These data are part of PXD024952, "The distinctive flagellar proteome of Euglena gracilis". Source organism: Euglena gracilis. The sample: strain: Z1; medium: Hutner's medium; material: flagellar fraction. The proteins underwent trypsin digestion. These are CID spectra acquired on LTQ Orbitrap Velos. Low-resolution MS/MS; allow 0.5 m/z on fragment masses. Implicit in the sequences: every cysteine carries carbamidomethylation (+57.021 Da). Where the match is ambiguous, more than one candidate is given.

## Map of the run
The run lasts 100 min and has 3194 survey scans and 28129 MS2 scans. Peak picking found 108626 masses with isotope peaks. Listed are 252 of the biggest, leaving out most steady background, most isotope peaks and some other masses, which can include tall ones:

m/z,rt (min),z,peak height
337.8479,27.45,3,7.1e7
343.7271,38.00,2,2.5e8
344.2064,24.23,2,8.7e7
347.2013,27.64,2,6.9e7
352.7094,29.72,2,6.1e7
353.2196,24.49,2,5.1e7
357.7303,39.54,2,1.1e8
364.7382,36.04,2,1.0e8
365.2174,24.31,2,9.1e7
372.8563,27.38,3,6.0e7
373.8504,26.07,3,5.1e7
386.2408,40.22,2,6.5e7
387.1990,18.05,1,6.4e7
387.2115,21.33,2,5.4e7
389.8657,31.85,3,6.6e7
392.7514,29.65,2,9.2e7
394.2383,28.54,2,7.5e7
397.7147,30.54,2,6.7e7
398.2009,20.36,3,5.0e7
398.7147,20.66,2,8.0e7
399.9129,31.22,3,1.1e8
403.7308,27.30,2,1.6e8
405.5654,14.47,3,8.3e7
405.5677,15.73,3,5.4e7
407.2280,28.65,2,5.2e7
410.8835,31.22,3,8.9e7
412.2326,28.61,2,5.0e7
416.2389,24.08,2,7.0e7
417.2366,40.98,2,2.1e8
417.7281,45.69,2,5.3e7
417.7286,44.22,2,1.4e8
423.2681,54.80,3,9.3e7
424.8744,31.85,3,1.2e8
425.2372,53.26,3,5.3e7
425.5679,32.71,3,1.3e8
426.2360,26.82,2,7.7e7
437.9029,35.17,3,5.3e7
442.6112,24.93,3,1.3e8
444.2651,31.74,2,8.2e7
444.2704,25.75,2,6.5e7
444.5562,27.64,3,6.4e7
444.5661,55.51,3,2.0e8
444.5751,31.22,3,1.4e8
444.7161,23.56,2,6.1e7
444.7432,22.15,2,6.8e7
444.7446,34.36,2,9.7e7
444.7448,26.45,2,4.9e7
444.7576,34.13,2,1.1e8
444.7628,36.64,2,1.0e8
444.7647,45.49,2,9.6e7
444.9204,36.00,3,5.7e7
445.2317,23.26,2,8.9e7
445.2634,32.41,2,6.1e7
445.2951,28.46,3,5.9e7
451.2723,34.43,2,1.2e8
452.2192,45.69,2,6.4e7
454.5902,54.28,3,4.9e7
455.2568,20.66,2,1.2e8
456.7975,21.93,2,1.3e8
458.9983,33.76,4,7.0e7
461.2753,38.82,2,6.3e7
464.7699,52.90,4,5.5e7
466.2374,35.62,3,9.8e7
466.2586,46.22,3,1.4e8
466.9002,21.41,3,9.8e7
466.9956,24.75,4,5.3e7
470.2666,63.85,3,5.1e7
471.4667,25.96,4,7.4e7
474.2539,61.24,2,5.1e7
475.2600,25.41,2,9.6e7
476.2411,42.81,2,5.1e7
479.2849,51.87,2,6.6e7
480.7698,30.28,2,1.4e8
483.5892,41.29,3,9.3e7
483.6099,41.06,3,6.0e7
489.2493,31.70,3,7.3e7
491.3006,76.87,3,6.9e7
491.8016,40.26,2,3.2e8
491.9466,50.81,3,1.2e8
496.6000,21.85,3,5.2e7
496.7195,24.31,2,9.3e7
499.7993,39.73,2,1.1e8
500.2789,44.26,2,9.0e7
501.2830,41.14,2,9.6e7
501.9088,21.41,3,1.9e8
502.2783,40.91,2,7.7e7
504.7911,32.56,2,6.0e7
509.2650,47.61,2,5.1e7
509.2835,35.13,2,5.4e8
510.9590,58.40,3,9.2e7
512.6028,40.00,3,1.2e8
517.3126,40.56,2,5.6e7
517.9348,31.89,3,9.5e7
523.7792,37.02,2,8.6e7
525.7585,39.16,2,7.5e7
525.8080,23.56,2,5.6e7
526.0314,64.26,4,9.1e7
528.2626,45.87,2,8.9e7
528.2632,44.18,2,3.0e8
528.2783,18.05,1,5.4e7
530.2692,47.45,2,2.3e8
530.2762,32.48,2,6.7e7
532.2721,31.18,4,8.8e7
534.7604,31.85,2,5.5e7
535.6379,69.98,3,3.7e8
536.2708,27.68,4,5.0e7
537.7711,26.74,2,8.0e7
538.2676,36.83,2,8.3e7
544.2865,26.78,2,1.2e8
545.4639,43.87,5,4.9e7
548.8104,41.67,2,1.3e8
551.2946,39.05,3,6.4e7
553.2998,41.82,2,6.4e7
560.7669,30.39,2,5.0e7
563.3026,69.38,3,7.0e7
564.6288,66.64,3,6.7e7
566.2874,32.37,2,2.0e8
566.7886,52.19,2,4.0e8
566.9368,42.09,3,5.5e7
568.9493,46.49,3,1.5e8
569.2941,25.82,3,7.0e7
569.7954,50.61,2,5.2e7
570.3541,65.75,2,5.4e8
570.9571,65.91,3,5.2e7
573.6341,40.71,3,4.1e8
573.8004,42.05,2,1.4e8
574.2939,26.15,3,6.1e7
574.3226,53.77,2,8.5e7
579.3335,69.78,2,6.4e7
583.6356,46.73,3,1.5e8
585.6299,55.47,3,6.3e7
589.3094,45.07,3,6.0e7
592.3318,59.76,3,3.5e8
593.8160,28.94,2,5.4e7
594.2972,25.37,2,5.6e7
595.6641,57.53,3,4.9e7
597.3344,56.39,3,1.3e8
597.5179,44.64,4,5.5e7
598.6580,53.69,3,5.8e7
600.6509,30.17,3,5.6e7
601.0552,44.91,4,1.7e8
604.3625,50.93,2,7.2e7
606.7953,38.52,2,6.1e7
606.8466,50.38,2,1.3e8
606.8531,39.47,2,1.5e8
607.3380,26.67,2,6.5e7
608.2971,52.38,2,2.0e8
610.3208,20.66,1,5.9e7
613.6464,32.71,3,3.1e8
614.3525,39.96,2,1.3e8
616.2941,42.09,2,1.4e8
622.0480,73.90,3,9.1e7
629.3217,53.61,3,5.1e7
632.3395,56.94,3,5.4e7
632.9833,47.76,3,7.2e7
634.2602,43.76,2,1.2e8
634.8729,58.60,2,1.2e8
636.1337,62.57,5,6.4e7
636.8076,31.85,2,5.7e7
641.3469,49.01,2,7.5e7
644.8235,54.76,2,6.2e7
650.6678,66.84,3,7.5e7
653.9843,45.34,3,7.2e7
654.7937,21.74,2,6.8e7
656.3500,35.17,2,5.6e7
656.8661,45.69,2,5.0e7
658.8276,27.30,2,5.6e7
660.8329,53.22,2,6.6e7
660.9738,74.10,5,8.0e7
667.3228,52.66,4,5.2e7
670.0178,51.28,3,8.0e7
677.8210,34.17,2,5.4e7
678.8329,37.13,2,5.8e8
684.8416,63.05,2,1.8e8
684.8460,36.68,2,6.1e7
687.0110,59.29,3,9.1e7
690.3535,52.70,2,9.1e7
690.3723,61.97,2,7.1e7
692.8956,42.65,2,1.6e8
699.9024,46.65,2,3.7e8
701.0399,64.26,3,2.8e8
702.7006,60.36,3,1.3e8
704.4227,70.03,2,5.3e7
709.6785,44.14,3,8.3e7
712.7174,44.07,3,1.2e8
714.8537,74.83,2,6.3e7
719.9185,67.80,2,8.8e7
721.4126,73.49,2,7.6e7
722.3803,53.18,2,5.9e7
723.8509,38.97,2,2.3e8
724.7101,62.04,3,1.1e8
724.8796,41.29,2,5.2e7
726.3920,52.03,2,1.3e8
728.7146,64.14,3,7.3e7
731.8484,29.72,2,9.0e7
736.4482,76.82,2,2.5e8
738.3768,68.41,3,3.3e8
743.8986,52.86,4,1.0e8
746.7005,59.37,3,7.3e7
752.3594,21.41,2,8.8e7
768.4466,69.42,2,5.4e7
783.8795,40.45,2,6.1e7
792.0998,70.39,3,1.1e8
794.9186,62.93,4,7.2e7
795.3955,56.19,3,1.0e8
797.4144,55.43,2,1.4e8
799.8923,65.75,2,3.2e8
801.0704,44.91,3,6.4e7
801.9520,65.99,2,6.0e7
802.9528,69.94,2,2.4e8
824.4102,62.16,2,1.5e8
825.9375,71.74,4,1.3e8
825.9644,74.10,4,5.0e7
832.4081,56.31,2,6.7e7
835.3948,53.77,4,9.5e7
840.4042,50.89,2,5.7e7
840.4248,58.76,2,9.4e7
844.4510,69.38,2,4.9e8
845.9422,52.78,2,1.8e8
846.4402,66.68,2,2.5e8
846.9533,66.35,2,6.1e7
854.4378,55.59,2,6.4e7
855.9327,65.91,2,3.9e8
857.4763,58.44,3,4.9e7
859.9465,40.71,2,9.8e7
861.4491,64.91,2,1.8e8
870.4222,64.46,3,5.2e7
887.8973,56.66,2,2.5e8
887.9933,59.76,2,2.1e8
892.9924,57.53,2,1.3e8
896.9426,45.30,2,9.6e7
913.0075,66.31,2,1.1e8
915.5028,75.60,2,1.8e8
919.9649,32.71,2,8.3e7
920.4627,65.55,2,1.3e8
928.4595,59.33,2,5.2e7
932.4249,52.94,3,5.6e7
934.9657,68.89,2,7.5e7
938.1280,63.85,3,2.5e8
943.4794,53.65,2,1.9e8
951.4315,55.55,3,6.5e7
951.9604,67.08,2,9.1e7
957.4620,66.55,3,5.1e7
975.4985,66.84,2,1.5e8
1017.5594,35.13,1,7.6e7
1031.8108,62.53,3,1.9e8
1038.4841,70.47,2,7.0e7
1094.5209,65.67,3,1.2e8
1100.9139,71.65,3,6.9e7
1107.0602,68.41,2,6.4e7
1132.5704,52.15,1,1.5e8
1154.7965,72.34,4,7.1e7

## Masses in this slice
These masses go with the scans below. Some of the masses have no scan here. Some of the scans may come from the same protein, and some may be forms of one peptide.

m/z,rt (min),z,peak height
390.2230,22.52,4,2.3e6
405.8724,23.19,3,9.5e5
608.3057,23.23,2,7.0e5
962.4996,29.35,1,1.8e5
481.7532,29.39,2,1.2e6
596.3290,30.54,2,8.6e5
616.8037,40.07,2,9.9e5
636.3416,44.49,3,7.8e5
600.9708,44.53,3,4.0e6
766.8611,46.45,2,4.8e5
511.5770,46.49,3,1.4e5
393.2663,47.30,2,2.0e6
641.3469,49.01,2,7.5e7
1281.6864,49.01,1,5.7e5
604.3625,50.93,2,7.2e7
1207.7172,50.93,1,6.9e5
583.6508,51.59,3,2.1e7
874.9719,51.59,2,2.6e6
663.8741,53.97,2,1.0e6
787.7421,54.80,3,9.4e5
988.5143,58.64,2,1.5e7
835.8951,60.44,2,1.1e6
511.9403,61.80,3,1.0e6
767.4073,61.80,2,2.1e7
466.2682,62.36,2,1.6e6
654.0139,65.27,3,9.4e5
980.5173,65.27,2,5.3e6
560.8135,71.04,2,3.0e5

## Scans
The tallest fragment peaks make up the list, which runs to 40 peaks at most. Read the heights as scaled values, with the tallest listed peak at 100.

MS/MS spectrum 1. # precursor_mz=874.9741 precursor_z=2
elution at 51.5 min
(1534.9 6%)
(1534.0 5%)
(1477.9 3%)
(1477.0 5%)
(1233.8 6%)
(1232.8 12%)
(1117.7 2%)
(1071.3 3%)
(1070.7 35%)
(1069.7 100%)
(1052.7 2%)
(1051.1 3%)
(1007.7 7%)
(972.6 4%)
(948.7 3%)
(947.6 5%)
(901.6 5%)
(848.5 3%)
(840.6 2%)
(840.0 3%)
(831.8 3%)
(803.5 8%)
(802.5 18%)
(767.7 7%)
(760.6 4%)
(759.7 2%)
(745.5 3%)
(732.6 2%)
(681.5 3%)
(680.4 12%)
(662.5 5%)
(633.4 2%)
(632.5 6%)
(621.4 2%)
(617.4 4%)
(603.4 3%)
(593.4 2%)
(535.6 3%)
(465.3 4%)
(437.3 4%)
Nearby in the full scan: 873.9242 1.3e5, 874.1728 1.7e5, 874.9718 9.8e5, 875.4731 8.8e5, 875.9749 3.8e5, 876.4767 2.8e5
Interpreted peaks: 632.5 -> y6, 745.5 -> y7, 802.5 -> y8, 901.6 -> y9, 972.6 -> y10, 1069.7 -> y11, 535.6 -> y11^2, 1232.8 -> y12, 1477.0 -> y14, 1534.0 -> y15, 767.7 -> y15^2, 831.8 -> y16^2, 680.4 -> b6, 848.5 -> b8, 947.6 -> b9, 1117.7 -> b11, 1052.7 -> y11-17, 662.5 -> b6-18, 633.4 -> y6+i, 681.5 -> b6+i, 803.5 -> y8+i, 948.7 -> b9+i, 1070.7 -> y11+i, 1233.8 -> y12+i, 1477.9 -> y14+i, 1534.9 -> y15+i
Proposed peptide: SKGPFYPAVGITGLEGR
Posterior probability: 99%
Alternative assignments: none in contention

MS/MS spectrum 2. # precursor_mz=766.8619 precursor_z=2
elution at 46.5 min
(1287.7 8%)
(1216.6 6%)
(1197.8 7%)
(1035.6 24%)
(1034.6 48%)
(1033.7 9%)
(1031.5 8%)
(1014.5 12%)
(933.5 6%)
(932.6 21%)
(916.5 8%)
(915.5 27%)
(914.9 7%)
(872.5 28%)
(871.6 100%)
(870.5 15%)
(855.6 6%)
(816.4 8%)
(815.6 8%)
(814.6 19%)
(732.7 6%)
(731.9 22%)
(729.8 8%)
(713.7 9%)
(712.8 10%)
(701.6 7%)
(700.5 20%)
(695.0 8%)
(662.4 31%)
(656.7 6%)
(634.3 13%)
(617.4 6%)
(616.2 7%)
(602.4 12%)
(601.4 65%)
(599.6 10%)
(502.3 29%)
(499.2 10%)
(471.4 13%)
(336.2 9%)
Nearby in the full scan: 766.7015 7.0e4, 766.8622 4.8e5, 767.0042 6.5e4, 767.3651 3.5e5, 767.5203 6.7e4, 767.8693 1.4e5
Interpreted peaks: 502.3 -> y5, 601.4 -> y6, 700.5 -> y7, 814.6 -> y8, 871.6 -> y9, 1034.6 -> y10, 1197.8 -> y11, 599.6 -> y11^2, 336.2 -> b3, 499.2 -> b4, 662.4 -> b5, 1031.5 -> b9, 1216.6 -> b11, 1287.7 -> b12, 915.5 -> b8-17, 1014.5 -> b9-17, 634.3 -> a5, 602.4 -> y6+i, 701.6 -> y7+i, 815.6 -> y8+i, 872.5 -> y9+i, 916.5 -> b8-17+i, 1035.6 -> y10+i
Proposed peptide: GYDYYGNVVNAAAR
Posterior probability: 99%
Alternative assignments: none in contention

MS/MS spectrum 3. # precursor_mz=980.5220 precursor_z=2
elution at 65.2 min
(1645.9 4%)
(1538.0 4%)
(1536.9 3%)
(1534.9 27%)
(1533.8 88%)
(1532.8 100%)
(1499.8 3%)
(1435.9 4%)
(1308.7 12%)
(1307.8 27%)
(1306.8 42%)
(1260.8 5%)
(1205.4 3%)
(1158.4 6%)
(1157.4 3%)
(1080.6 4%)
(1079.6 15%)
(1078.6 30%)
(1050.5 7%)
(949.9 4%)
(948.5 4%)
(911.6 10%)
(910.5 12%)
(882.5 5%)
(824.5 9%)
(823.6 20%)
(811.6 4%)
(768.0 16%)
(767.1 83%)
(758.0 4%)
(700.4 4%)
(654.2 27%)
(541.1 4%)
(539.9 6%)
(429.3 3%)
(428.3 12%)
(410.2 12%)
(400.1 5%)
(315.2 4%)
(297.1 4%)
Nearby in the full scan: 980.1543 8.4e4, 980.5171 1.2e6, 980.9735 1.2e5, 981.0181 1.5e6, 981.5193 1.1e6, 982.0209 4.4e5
Interpreted peaks: 700.4 -> y5, 910.5 -> y7, 1078.6 -> y9, 539.9 -> y9^2, 1306.8 -> y11, 654.2 -> y11^2, 1435.9 -> y12, 1532.8 -> y13, 767.1 -> y13^2, 1645.9 -> y14, 823.6 -> y14^2, 315.2 -> b4, 428.3 -> b5, 882.5 -> b9, 1050.5 -> b11, 1260.8 -> b13, 1536.9 -> b15, 758.0 -> y13-18^2, 297.1 -> b4-18, 410.2 -> b5-18, 429.3 -> b5+i, 1079.6 -> y9+i, 1307.8 -> y11+i, 1533.8 -> y13+i, 1538.0 -> b15+i
Proposed peptide: AATALPEPMPAPILYNYK
Posterior probability: 90%
Alternative assignments: none in contention

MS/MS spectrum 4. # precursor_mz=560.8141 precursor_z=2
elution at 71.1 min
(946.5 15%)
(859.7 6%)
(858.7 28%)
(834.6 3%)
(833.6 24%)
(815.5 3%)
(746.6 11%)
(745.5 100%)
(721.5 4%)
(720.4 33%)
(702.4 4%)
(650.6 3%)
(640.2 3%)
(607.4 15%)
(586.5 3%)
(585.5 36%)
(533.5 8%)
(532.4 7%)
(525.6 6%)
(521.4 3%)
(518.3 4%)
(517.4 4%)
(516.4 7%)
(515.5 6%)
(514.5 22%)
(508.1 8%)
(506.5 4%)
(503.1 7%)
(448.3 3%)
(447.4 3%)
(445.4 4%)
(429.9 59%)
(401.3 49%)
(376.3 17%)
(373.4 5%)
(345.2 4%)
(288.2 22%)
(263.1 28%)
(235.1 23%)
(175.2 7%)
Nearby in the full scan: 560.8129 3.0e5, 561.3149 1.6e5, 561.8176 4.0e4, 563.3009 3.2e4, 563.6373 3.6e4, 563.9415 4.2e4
Interpreted peaks: 175.2 -> y1, 288.2 -> y2, 401.3 -> y3, 514.5 -> y4, 585.5 -> y5, 745.5 -> y6, 373.4 -> y6^2, 858.7 -> y7, 429.9 -> y7^2, 263.1 -> b2, 376.3 -> b3, 607.4 -> b5, 720.4 -> b6, 833.6 -> b7, 946.5 -> b8, 702.4 -> b6-18, 815.5 -> b7-18, 235.1 -> a2, 515.5 -> y4+i, 586.5 -> y5+i, 721.5 -> b6+i, 746.6 -> y6+i, 834.6 -> b7+i, 859.7 -> y7+i
Proposed peptide: DFICAILIR
Posterior probability: 99%
Alternative assignments: none in contention

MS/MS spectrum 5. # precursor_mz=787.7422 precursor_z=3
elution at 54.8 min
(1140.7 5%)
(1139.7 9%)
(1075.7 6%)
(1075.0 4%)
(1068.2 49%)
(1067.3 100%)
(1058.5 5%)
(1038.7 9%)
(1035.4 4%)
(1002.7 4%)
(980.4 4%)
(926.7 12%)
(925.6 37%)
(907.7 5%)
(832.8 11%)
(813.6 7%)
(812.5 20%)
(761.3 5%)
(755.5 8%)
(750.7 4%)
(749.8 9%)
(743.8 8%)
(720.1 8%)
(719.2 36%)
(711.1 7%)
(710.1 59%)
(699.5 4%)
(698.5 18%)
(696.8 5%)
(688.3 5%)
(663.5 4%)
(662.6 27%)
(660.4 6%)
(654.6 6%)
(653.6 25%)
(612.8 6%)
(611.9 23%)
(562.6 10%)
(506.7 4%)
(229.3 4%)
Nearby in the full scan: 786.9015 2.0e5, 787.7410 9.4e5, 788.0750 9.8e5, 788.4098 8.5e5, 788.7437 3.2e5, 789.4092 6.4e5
Interpreted peaks: 229.3 -> y2, 698.5 -> y6, 812.5 -> y7, 925.6 -> y8, 1038.7 -> y9, 1139.7 -> y10, 562.6 -> b10^2, 611.9 -> b11^2, 662.6 -> b12^2, 719.2 -> b13^2, 832.8 -> b15^2, 1002.7 -> b18^2, 1067.3 -> b19^2, 653.6 -> b12-18^2, 710.1 -> b13-18^2, 755.5 -> a7, 699.5 -> y6+i, 813.6 -> y7+i, 926.7 -> y8+i, 1140.7 -> y10+i
Proposed peptide: M[Oxidation]GPDRPIPDQVTIINPKDEPL
Posterior probability: 90%
Alternative assignments: none in contention

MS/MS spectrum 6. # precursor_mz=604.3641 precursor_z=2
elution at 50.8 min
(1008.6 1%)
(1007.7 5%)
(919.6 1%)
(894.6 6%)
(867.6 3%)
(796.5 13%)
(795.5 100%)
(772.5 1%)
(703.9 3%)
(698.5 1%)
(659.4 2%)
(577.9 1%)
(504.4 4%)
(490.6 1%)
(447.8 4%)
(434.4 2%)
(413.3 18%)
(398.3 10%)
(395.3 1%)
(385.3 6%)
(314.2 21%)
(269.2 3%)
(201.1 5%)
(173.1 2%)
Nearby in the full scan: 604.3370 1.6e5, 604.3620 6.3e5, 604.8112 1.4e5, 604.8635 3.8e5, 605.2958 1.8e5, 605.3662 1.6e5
Interpreted peaks: 698.5 -> y7, 795.5 -> y8, 398.3 -> y8^2, 894.6 -> y9, 447.8 -> y9^2, 1007.7 -> y10, 504.4 -> y10^2, 201.1 -> b2, 314.2 -> b3, 413.3 -> b4, 395.3 -> b4-18, 173.1 -> a2, 385.3 -> a4, 796.5 -> y8+i, 1008.6 -> y10+i
Proposed peptide: SILVPNPGAIAR
Posterior probability: 90%
Alternative assignments: none in contention

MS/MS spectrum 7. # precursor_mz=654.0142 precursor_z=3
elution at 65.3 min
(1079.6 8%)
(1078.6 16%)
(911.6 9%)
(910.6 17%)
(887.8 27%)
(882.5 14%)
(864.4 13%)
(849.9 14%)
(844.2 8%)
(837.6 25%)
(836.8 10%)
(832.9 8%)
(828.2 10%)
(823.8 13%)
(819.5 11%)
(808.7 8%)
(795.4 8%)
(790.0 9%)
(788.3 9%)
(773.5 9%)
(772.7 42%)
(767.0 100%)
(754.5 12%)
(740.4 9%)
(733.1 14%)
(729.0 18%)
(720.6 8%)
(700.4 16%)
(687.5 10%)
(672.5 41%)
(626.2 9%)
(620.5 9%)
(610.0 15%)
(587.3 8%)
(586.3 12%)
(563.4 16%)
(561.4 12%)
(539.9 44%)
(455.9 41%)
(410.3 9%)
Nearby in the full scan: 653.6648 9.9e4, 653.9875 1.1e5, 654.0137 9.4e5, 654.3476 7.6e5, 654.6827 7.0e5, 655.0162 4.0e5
The same neutral mass as scan 3, in a different charge state and at about the same time. Shared peaks include scan 3's b9, y5, y7, y9, y9^2, y13^2 and y14^2.
Interpreted peaks: 700.4 -> y5, 910.6 -> y7, 455.9 -> y7^2, 1078.6 -> y9, 539.9 -> y9^2, 767.0 -> y13^2, 823.8 -> y14^2, 882.5 -> b9, 687.5 -> b14^2, 795.4 -> y6-18, 410.3 -> b5-18, 911.6 -> y7+i, 1079.6 -> y9+i
Proposed peptide: AATALPEPMPAPILYNYK
Posterior probability: 90%
Alternative assignments: none in contention

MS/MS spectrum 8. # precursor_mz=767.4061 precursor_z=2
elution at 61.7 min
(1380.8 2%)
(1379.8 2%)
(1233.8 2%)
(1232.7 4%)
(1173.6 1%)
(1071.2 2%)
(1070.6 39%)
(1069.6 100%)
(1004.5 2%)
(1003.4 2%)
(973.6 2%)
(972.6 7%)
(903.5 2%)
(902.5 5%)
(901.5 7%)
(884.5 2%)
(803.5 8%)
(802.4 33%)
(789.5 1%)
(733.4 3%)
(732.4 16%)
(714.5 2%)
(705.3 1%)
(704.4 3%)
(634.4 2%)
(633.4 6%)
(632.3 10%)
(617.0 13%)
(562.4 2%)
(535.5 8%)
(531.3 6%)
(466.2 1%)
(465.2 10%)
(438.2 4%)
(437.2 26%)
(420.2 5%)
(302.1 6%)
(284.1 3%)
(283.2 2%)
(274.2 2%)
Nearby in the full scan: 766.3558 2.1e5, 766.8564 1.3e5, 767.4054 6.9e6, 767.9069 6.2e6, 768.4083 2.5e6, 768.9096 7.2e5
Compared with scan 1, this peptide measures about 215.14 Da lighter. Shared peaks include scan 1's y6, y8, y9, y10, y11, y11^2 and y12. Shifted by that mass: that scan's b6 to 465.2 (b4 here), b9 to 732.4 (b7 here), b11 to 902.5 (b9 here).
Interpreted peaks: 531.3 -> y5, 632.3 -> y6, 802.4 -> y8, 901.5 -> y9, 972.6 -> y10, 1069.6 -> y11, 535.5 -> y11^2, 1232.7 -> y12, 617.0 -> y12^2, 302.1 -> b3, 465.2 -> b4, 732.4 -> b7, 789.5 -> b8, 902.5 -> b9, 1003.4 -> b10, 1173.6 -> b12, 284.1 -> b3-18, 274.2 -> a3, 437.2 -> a4, 704.4 -> a7, 466.2 -> b4+i, 733.4 -> b7+i, 803.5 -> y8+i, 903.5 -> b9+i, 973.6 -> y10+i, 1004.5 -> b10+i, 1070.6 -> y11+i, 1233.8 -> y12+i
Proposed peptide: GPFYPAVGITGLEGR
Posterior probability: 99%
Alternative assignments: none in contention

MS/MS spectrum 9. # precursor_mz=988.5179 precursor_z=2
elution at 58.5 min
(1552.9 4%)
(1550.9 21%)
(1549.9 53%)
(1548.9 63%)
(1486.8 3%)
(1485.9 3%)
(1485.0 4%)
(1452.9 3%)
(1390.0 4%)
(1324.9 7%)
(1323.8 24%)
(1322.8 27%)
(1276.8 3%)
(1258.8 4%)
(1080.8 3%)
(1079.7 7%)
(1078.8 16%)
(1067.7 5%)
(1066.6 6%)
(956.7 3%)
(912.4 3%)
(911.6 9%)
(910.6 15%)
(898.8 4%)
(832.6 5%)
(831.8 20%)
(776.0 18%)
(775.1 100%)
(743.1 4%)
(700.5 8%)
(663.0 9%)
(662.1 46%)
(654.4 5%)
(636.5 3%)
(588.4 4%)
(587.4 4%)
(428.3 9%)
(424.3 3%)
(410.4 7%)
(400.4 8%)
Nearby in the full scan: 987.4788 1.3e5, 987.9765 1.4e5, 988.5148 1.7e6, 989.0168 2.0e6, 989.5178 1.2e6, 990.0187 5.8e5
Compared with scan 3, the neutral mass is about 15.99 Da heavier. Recurring here: scan 3's b5, y5, y7 and y9. Shifted by that mass, divided by the ion's charge: that scan's b11 to 1066.6, b13 to 1276.8, b15 to 1552.9, y11 to 1322.8, y11^2 to 662.1.
Interpreted peaks: 424.3 -> y3, 587.4 -> y4, 700.5 -> y5, 910.6 -> y7, 1078.8 -> y9, 1322.8 -> y11, 662.1 -> y11^2, 1548.9 -> y13, 775.1 -> y13^2, 831.8 -> y14^2, 428.3 -> b5, 654.4 -> b7, 1066.6 -> b11, 1276.8 -> b13, 1390.0 -> b14, 1552.9 -> b15, 410.4 -> b5-18, 636.5 -> b7-18, 1258.8 -> b13-18, 400.4 -> a5, 911.6 -> y7+i, 1067.7 -> b11+i, 1079.7 -> y9+i, 1323.8 -> y11+i, 1549.9 -> y13+i
Proposed peptide: AATALPEPM[Oxidation]PAPILYNYK
Posterior probability: 90%
Alternative assignments: none in contention

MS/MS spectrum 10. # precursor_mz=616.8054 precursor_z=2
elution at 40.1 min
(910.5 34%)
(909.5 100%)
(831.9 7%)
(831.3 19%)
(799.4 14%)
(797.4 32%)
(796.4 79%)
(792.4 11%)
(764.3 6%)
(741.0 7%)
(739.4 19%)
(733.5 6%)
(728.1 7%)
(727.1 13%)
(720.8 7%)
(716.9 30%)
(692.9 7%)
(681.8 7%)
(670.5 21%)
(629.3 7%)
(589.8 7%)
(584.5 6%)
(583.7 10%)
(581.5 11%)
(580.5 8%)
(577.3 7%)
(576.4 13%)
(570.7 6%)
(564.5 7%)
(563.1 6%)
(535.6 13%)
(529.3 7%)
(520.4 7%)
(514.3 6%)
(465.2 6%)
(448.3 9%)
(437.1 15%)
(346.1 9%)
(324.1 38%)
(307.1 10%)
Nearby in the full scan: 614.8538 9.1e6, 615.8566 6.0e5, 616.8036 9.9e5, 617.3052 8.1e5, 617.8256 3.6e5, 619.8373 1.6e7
Interpreted peaks: 448.3 -> y4, 576.4 -> y5, 739.4 -> y6, 796.4 -> y7, 909.5 -> y8, 535.6 -> y9^2, 324.1 -> b2, 437.1 -> b3, 307.1 -> b2-17, 629.3 -> a5, 797.4 -> y7+i, 910.5 -> y8+i
Proposed peptide: YCLGYQSTLK
Posterior probability: 99%
Alternative assignments: none in contention

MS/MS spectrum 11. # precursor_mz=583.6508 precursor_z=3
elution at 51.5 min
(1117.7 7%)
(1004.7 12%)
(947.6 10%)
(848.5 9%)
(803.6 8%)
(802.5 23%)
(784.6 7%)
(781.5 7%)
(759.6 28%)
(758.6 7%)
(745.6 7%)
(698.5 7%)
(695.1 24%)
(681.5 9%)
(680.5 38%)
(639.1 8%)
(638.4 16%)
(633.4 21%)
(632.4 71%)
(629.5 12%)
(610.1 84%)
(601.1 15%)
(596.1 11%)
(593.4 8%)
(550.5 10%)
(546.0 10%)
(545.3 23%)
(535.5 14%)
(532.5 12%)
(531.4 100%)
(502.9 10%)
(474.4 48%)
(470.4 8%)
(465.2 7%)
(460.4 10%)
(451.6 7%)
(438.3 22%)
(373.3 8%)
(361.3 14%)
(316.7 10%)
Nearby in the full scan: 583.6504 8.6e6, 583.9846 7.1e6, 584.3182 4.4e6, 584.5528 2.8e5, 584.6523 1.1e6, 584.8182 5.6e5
Same neutral mass as scan 1, in a different charge state and at about the same time. The peaks in common include that scan's b6, b8, b9, b11, y6, y7, y8 and y11^2.
Interpreted peaks: 361.3 -> y3, 474.4 -> y4, 531.4 -> y5, 632.4 -> y6, 316.7 -> y6^2, 745.6 -> y7, 373.3 -> y7^2, 802.5 -> y8, 451.6 -> y9^2, 535.5 -> y11^2, 680.5 -> b6, 848.5 -> b8, 947.6 -> b9, 1004.7 -> b10, 502.9 -> b10^2, 1117.7 -> b11, 610.1 -> b12^2, 638.4 -> b13^2, 695.1 -> b14^2, 759.6 -> b15^2, 784.6 -> y8-18, 758.6 -> y15-18^2, 550.5 -> b11-18^2, 601.1 -> b12-18^2, 629.5 -> b13-18^2, 532.5 -> y5+i, 633.4 -> y6+i, 681.5 -> b6+i, 803.6 -> y8+i
Proposed peptide: SKGPFYPAVGITGLEGR
Posterior probability: 99%
Alternative assignments: none in contention

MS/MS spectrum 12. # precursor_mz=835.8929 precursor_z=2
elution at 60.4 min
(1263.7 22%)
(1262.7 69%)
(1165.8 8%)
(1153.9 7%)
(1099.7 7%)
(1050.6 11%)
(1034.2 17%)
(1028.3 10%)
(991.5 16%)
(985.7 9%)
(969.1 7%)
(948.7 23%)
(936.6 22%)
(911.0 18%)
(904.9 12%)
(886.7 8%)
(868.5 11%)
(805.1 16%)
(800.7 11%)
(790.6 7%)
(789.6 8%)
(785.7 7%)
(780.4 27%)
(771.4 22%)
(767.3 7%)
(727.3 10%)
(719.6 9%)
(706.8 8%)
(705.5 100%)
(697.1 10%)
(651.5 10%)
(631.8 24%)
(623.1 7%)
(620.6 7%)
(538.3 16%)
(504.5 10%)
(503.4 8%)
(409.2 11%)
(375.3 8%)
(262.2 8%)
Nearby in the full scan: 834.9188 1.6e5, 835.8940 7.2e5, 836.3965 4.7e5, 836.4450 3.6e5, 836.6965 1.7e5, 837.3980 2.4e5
Interpreted peaks: 375.3 -> y3, 538.3 -> y4, 651.5 -> y5, 780.4 -> y6, 936.6 -> y8, 1050.6 -> y9, 1165.8 -> y10, 1262.7 -> y11, 631.8 -> y11^2, 705.5 -> y12^2, 262.2 -> b2, 409.2 -> b3, 623.1 -> y11-18^2, 1263.7 -> y11+i
Proposed peptide: FNFPDNGVELYAER
Posterior probability: 99%
Alternative assignments: none in contention

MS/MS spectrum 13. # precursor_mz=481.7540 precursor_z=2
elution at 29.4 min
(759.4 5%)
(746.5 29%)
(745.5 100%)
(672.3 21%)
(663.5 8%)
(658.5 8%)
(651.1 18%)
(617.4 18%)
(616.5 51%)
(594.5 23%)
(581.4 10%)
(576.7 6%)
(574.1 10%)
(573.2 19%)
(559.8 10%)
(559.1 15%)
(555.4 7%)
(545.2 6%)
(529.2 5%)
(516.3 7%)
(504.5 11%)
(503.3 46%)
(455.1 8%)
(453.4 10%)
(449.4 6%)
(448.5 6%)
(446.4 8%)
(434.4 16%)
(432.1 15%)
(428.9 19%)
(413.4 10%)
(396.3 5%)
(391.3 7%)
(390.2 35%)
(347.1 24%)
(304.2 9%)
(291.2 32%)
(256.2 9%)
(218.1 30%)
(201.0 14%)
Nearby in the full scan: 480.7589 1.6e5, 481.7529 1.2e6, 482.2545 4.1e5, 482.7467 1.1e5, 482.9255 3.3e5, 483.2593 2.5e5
Interpreted peaks: 291.2 -> y3, 390.2 -> y4, 503.3 -> y5, 616.5 -> y6, 745.5 -> y7, 453.4 -> y8^2, 218.1 -> b2, 347.1 -> b3, 573.2 -> b5, 672.3 -> b6, 759.4 -> b7, 545.2 -> a5, 391.3 -> y4+i, 504.5 -> y5+i, 617.4 -> y6+i, 746.5 -> y7+i
Proposed peptide: GCEIIVSGK
Posterior probability: 99%
Alternative assignments: none in contention

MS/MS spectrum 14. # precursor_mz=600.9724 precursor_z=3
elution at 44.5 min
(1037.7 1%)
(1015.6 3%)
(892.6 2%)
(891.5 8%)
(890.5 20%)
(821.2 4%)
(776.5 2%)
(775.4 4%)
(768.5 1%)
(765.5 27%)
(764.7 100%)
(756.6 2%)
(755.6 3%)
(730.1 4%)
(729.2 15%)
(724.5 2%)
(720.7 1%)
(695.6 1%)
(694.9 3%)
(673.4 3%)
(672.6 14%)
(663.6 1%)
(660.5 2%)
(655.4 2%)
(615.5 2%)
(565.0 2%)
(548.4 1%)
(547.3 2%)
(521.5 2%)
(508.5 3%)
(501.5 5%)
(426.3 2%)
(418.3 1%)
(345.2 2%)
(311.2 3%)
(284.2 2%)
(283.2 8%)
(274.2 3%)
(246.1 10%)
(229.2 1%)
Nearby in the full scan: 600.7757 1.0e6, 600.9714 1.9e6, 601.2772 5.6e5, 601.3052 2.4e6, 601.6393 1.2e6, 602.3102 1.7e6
Interpreted peaks: -
Proposed peptide: no peptide assigned

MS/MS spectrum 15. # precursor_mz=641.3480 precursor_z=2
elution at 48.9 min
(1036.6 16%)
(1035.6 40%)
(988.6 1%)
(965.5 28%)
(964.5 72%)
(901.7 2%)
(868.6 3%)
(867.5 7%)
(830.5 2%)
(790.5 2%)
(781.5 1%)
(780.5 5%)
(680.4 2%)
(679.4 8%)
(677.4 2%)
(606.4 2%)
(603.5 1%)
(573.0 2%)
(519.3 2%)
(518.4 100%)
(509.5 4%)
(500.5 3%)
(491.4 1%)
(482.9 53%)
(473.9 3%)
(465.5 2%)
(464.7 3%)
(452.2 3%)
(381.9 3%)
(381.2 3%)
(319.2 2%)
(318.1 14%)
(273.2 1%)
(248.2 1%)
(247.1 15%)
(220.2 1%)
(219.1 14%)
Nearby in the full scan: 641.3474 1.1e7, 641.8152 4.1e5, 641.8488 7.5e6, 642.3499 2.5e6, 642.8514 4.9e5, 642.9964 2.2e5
Interpreted peaks: 381.2 -> y3, 452.2 -> y4, 679.4 -> y7, 780.5 -> y8, 867.5 -> y9, 964.5 -> y10, 482.9 -> y10^2, 1035.6 -> y11, 518.4 -> y11^2, 247.1 -> b2, 318.1 -> b3, 830.5 -> b9, 988.6 -> b11, 473.9 -> y10-18^2, 219.1 -> a2, 680.4 -> y7+i, 781.5 -> y8+i, 868.6 -> y9+i, 965.5 -> y10+i, 1036.6 -> y11+i
Proposed peptide: FVAPSTGGIASFK
Posterior probability: 99%
Alternative assignments: none in contention

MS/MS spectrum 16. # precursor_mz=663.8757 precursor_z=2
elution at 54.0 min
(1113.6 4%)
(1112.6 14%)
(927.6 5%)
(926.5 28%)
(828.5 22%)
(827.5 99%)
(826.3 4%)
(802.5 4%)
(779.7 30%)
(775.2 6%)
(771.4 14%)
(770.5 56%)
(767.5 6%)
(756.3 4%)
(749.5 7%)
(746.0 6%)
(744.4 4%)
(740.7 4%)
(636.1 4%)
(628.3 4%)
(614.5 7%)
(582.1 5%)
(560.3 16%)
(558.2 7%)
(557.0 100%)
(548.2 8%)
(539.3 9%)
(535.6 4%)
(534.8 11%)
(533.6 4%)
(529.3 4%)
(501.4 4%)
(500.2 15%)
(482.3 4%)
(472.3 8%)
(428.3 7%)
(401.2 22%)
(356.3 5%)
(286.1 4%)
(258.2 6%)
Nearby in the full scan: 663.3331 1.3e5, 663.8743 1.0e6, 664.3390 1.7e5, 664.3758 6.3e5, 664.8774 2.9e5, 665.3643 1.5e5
Interpreted peaks: 560.3 -> y6, 770.5 -> y8, 827.5 -> y9, 926.5 -> y10, 1112.6 -> y11, 557.0 -> y11^2, 401.2 -> b3, 500.2 -> b4, 767.5 -> b7, 482.3 -> b4-18, 539.3 -> b5-18, 749.5 -> b7-18, 472.3 -> a4, 529.3 -> a5, 501.4 -> b4+i, 771.4 -> y8+i, 828.5 -> y9+i, 927.6 -> y10+i, 1113.6 -> y11+i
Proposed peptide: TIWVGPLPGGTTK
Posterior probability: 90%
Alternative assignments: none in contention

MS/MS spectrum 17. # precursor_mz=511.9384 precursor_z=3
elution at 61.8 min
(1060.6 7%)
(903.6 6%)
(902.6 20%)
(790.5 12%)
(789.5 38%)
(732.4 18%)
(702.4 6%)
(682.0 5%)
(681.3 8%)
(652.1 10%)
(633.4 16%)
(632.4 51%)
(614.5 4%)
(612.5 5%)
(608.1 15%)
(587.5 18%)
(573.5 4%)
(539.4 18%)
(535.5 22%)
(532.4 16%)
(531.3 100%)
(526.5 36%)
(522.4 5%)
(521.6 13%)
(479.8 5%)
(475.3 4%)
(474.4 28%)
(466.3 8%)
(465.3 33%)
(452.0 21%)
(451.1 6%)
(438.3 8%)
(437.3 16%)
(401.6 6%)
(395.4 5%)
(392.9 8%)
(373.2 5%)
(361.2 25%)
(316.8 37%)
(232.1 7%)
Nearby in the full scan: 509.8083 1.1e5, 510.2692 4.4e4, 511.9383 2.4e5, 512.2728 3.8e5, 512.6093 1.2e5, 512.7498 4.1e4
Same neutral mass as scan 8, at another charge and at about the same time. The peaks in common include scan 8's b4, b7, b8, b9, y5, y6 and y11^2.
Interpreted peaks: 232.1 -> y2, 361.2 -> y3, 474.4 -> y4, 531.3 -> y5, 632.4 -> y6, 316.8 -> y6^2, 373.2 -> y7^2, 535.5 -> y11^2, 465.3 -> b4, 732.4 -> b7, 789.5 -> b8, 395.4 -> b8^2, 902.6 -> b9, 452.0 -> b9^2, 1060.6 -> b11, 587.5 -> b12^2, 652.1 -> b13^2, 614.5 -> y6-18, 392.9 -> y8-18^2, 526.5 -> y11-18^2, 608.1 -> y12-18^2, 437.3 -> a4, 466.3 -> b4+i, 475.3 -> y4+i, 532.4 -> y5+i, 790.5 -> b8+i, 903.6 -> b9+i
Proposed peptide: GPFYPAVGITGLEGR
Posterior probability: 99%
Alternative assignments: none in contention

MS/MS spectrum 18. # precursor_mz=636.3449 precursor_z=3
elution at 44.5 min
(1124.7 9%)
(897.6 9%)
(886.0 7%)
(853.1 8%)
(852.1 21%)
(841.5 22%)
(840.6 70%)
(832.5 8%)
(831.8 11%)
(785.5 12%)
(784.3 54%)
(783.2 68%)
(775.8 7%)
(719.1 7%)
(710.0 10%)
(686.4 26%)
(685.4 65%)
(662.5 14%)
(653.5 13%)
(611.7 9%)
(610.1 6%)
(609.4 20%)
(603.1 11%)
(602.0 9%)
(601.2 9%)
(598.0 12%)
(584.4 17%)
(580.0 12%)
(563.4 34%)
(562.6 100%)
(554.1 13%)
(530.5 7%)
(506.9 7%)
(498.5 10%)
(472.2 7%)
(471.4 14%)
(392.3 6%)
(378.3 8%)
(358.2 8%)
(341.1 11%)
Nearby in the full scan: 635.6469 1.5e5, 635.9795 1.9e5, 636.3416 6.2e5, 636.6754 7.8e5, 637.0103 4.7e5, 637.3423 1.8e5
Compared with scan 5, this peptide measures about 454.19 Da lighter. Recurring here: scan 5's b11^2, b12^2, b13^2 and b15^2. Shifted by that mass, divided by the ion's charge: that scan's b18^2 to 775.8 (b14^2 here), y7 to 358.2 (y3 here), y8 to 471.4 (y4 here), y9 to 584.4 (y5 here), y10 to 685.4 (y6 here).
Interpreted peaks: 358.2 -> y3, 471.4 -> y4, 584.4 -> y5, 685.4 -> y6, 1124.7 -> y10, 852.1 -> y15^2, 783.2 -> b7, 392.3 -> b7^2, 498.5 -> b9^2, 611.7 -> b11^2, 662.5 -> b12^2, 719.1 -> b13^2, 775.8 -> b14^2, 832.5 -> b15^2, 341.1 -> y3-17, 653.5 -> b12-18^2, 710.0 -> b13-18^2, 562.6 -> b10^2 or y10^2, 686.4 -> y6+i
Proposed peptide: M[Oxidation]GPDRPIPDQVTIINPK
Posterior probability: 99%
Alternative assignments: none in contention

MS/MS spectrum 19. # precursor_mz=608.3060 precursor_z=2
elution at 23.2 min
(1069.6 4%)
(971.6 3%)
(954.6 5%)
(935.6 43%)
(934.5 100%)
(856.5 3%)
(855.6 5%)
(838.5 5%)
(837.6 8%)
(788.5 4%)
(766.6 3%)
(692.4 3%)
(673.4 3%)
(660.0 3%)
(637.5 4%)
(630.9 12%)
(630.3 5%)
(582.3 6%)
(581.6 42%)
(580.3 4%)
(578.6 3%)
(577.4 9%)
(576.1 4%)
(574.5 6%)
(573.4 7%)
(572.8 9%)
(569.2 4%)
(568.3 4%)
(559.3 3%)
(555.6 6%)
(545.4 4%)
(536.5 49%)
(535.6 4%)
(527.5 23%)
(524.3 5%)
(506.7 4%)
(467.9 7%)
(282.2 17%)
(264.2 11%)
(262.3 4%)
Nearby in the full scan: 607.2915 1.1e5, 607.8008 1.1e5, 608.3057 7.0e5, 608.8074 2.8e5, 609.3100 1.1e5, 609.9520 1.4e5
Interpreted peaks: 262.3 -> y2, 524.3 -> y4, 637.5 -> y5, 766.6 -> y6, 837.6 -> y7, 934.5 -> y8, 467.9 -> y8^2, 536.5 -> y9^2, 282.2 -> b3, 692.4 -> b7, 855.6 -> b8, 954.6 -> b9, 1069.6 -> b10, 527.5 -> y9-18^2, 264.2 -> b3-18, 838.5 -> y7+i, 935.6 -> y8+i
Proposed peptide: SGHPAEIYVDK
Posterior probability: 99%
Alternative assignments: none in contention

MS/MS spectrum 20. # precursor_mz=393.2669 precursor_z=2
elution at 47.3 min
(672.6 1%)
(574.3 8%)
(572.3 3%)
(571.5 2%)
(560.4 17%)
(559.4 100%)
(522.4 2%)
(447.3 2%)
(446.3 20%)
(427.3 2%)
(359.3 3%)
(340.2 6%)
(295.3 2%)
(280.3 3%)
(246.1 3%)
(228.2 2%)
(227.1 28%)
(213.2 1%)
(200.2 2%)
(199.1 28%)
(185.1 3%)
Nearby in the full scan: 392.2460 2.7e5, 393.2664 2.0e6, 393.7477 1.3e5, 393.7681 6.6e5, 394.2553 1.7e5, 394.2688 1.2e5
Interpreted peaks: 446.3 -> y4, 559.4 -> y5, 280.3 -> y5^2, 227.1 -> b2, 340.2 -> b3, 199.1 -> a2, 447.3 -> y4+i, 560.4 -> y5+i
Proposed peptide: ILLNGKK
Posterior probability: 65%
Alternative assignments: none in contention

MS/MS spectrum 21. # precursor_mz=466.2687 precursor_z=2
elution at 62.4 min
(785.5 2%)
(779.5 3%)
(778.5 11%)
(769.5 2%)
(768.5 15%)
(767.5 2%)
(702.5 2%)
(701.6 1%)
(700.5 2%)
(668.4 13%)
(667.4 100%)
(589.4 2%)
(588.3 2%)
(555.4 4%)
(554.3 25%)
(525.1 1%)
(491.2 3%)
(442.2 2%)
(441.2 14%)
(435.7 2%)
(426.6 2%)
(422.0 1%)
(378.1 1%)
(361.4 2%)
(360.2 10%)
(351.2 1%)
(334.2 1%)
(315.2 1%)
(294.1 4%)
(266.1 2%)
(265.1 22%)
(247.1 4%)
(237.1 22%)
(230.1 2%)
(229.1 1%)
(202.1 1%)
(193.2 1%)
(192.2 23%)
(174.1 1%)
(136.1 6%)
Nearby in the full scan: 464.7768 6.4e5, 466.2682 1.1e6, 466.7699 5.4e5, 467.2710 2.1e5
Interpreted peaks: 294.1 -> y2, 441.2 -> y3, 554.3 -> y4, 667.4 -> y5, 768.5 -> y6, 265.1 -> b2, 491.2 -> b4, 247.1 -> b2-18, 360.2 -> b3-18, 237.1 -> a2, 361.4 -> b3-18+i, 442.2 -> y3+i, 555.4 -> y4+i, 668.4 -> y5+i, 769.5 -> y6+i
Proposed peptide: YTLIFFK
Posterior probability: 99%
Alternative assignments: none in contention

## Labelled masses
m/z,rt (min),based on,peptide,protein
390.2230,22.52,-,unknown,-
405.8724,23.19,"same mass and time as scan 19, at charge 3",SGHPAEIYVDK,40S ribosomal protein S3 (A0A7L5NVN2)
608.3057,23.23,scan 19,SGHPAEIYVDK,40S ribosomal protein S3 (A0A7L5NVN2)
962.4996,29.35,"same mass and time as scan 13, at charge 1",GCEIIVSGK,40S ribosomal protein S3 (A0A7L5NVN2)
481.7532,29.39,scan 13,GCEIIVSGK,40S ribosomal protein S3 (A0A7L5NVN2)
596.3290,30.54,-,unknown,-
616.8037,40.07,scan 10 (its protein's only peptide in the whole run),YCLGYQSTLK,60S large subunit ribosomal protein eL30 (A0A7L5NT21) (rests on one peptide)
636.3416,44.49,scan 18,M[Oxidation]GPDRPIPDQVTIINPK,40S ribosomal protein S3 (A0A7L5NVN2)
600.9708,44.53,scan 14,unknown,-
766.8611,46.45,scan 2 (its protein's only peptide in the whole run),GYDYYGNVVNAAAR,adenylate cyclase (Q6L878) (rests on one peptide)
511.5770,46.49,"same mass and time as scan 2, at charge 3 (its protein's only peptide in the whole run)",GYDYYGNVVNAAAR,adenylate cyclase (Q6L878) (rests on one peptide)
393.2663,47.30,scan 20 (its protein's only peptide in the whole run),ILLNGKK (uncertain),"rps7, if the peptide is right (rests on one peptide)"
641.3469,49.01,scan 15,FVAPSTGGIASFK,SPRY domain-containing SOCS box protein (S5RAK9)
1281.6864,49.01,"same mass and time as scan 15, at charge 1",FVAPSTGGIASFK,SPRY domain-containing SOCS box protein (S5RAK9)
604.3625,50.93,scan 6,SILVPNPGAIAR,SPRY domain-containing SOCS box protein (S5RAK9)
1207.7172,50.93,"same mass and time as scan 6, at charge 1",SILVPNPGAIAR,SPRY domain-containing SOCS box protein (S5RAK9)
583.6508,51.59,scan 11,SKGPFYPAVGITGLEGR,SPRY domain-containing SOCS box protein (S5RAK9)
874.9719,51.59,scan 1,SKGPFYPAVGITGLEGR,SPRY domain-containing SOCS box protein (S5RAK9)
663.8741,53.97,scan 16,TIWVGPLPGGTTK,40S small subunit ribosomal protein Eug1 (A0A7L5NZU5)
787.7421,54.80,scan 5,M[Oxidation]GPDRPIPDQVTIINPKDEPL,40S ribosomal protein S3 (A0A7L5NVN2)
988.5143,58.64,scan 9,AATALPEPM[Oxidation]PAPILYNYK,SPRY domain-containing SOCS box protein (S5RAK9)
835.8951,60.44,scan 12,FNFPDNGVELYAER,40S ribosomal protein S3 (A0A7L5NVN2)
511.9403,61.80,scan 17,GPFYPAVGITGLEGR,SPRY domain-containing SOCS box protein (S5RAK9)
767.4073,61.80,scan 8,GPFYPAVGITGLEGR,SPRY domain-containing SOCS box protein (S5RAK9)
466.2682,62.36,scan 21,YTLIFFK,40S small subunit ribosomal protein Eug1 (A0A7L5NZU5)
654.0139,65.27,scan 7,AATALPEPMPAPILYNYK,SPRY domain-containing SOCS box protein (S5RAK9)
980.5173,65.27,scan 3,AATALPEPMPAPILYNYK,SPRY domain-containing SOCS box protein (S5RAK9)
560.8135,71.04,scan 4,DFICAILIR,40S small subunit ribosomal protein Eug1 (A0A7L5NZU5)

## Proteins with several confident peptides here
- Scans 1, 3, 6, 7, 8, 9, 11, 15 and 17: 5 peptides of SPRY domain-containing SOCS box protein (S5RAK9, Euglena gracilis). These scans cover residues 113-124, 128-140 and 168-202 of its 206 residues.
- Scans 4, 16 and 21: 3 peptides of 40S small subunit ribosomal protein Eug1 (A0A7L5NZU5, Euglena gracilis). These scans cover residues 48-56, 88-94 and 135-147 of its 295 residues.
- Scans 5, 12, 13, 18 and 19: 5 peptides of 40S ribosomal protein S3 (A0A7L5NVN2, Euglena gracilis). These scans cover residues 79-92, 135-143, 162-172 and 200-220 of its 220 residues.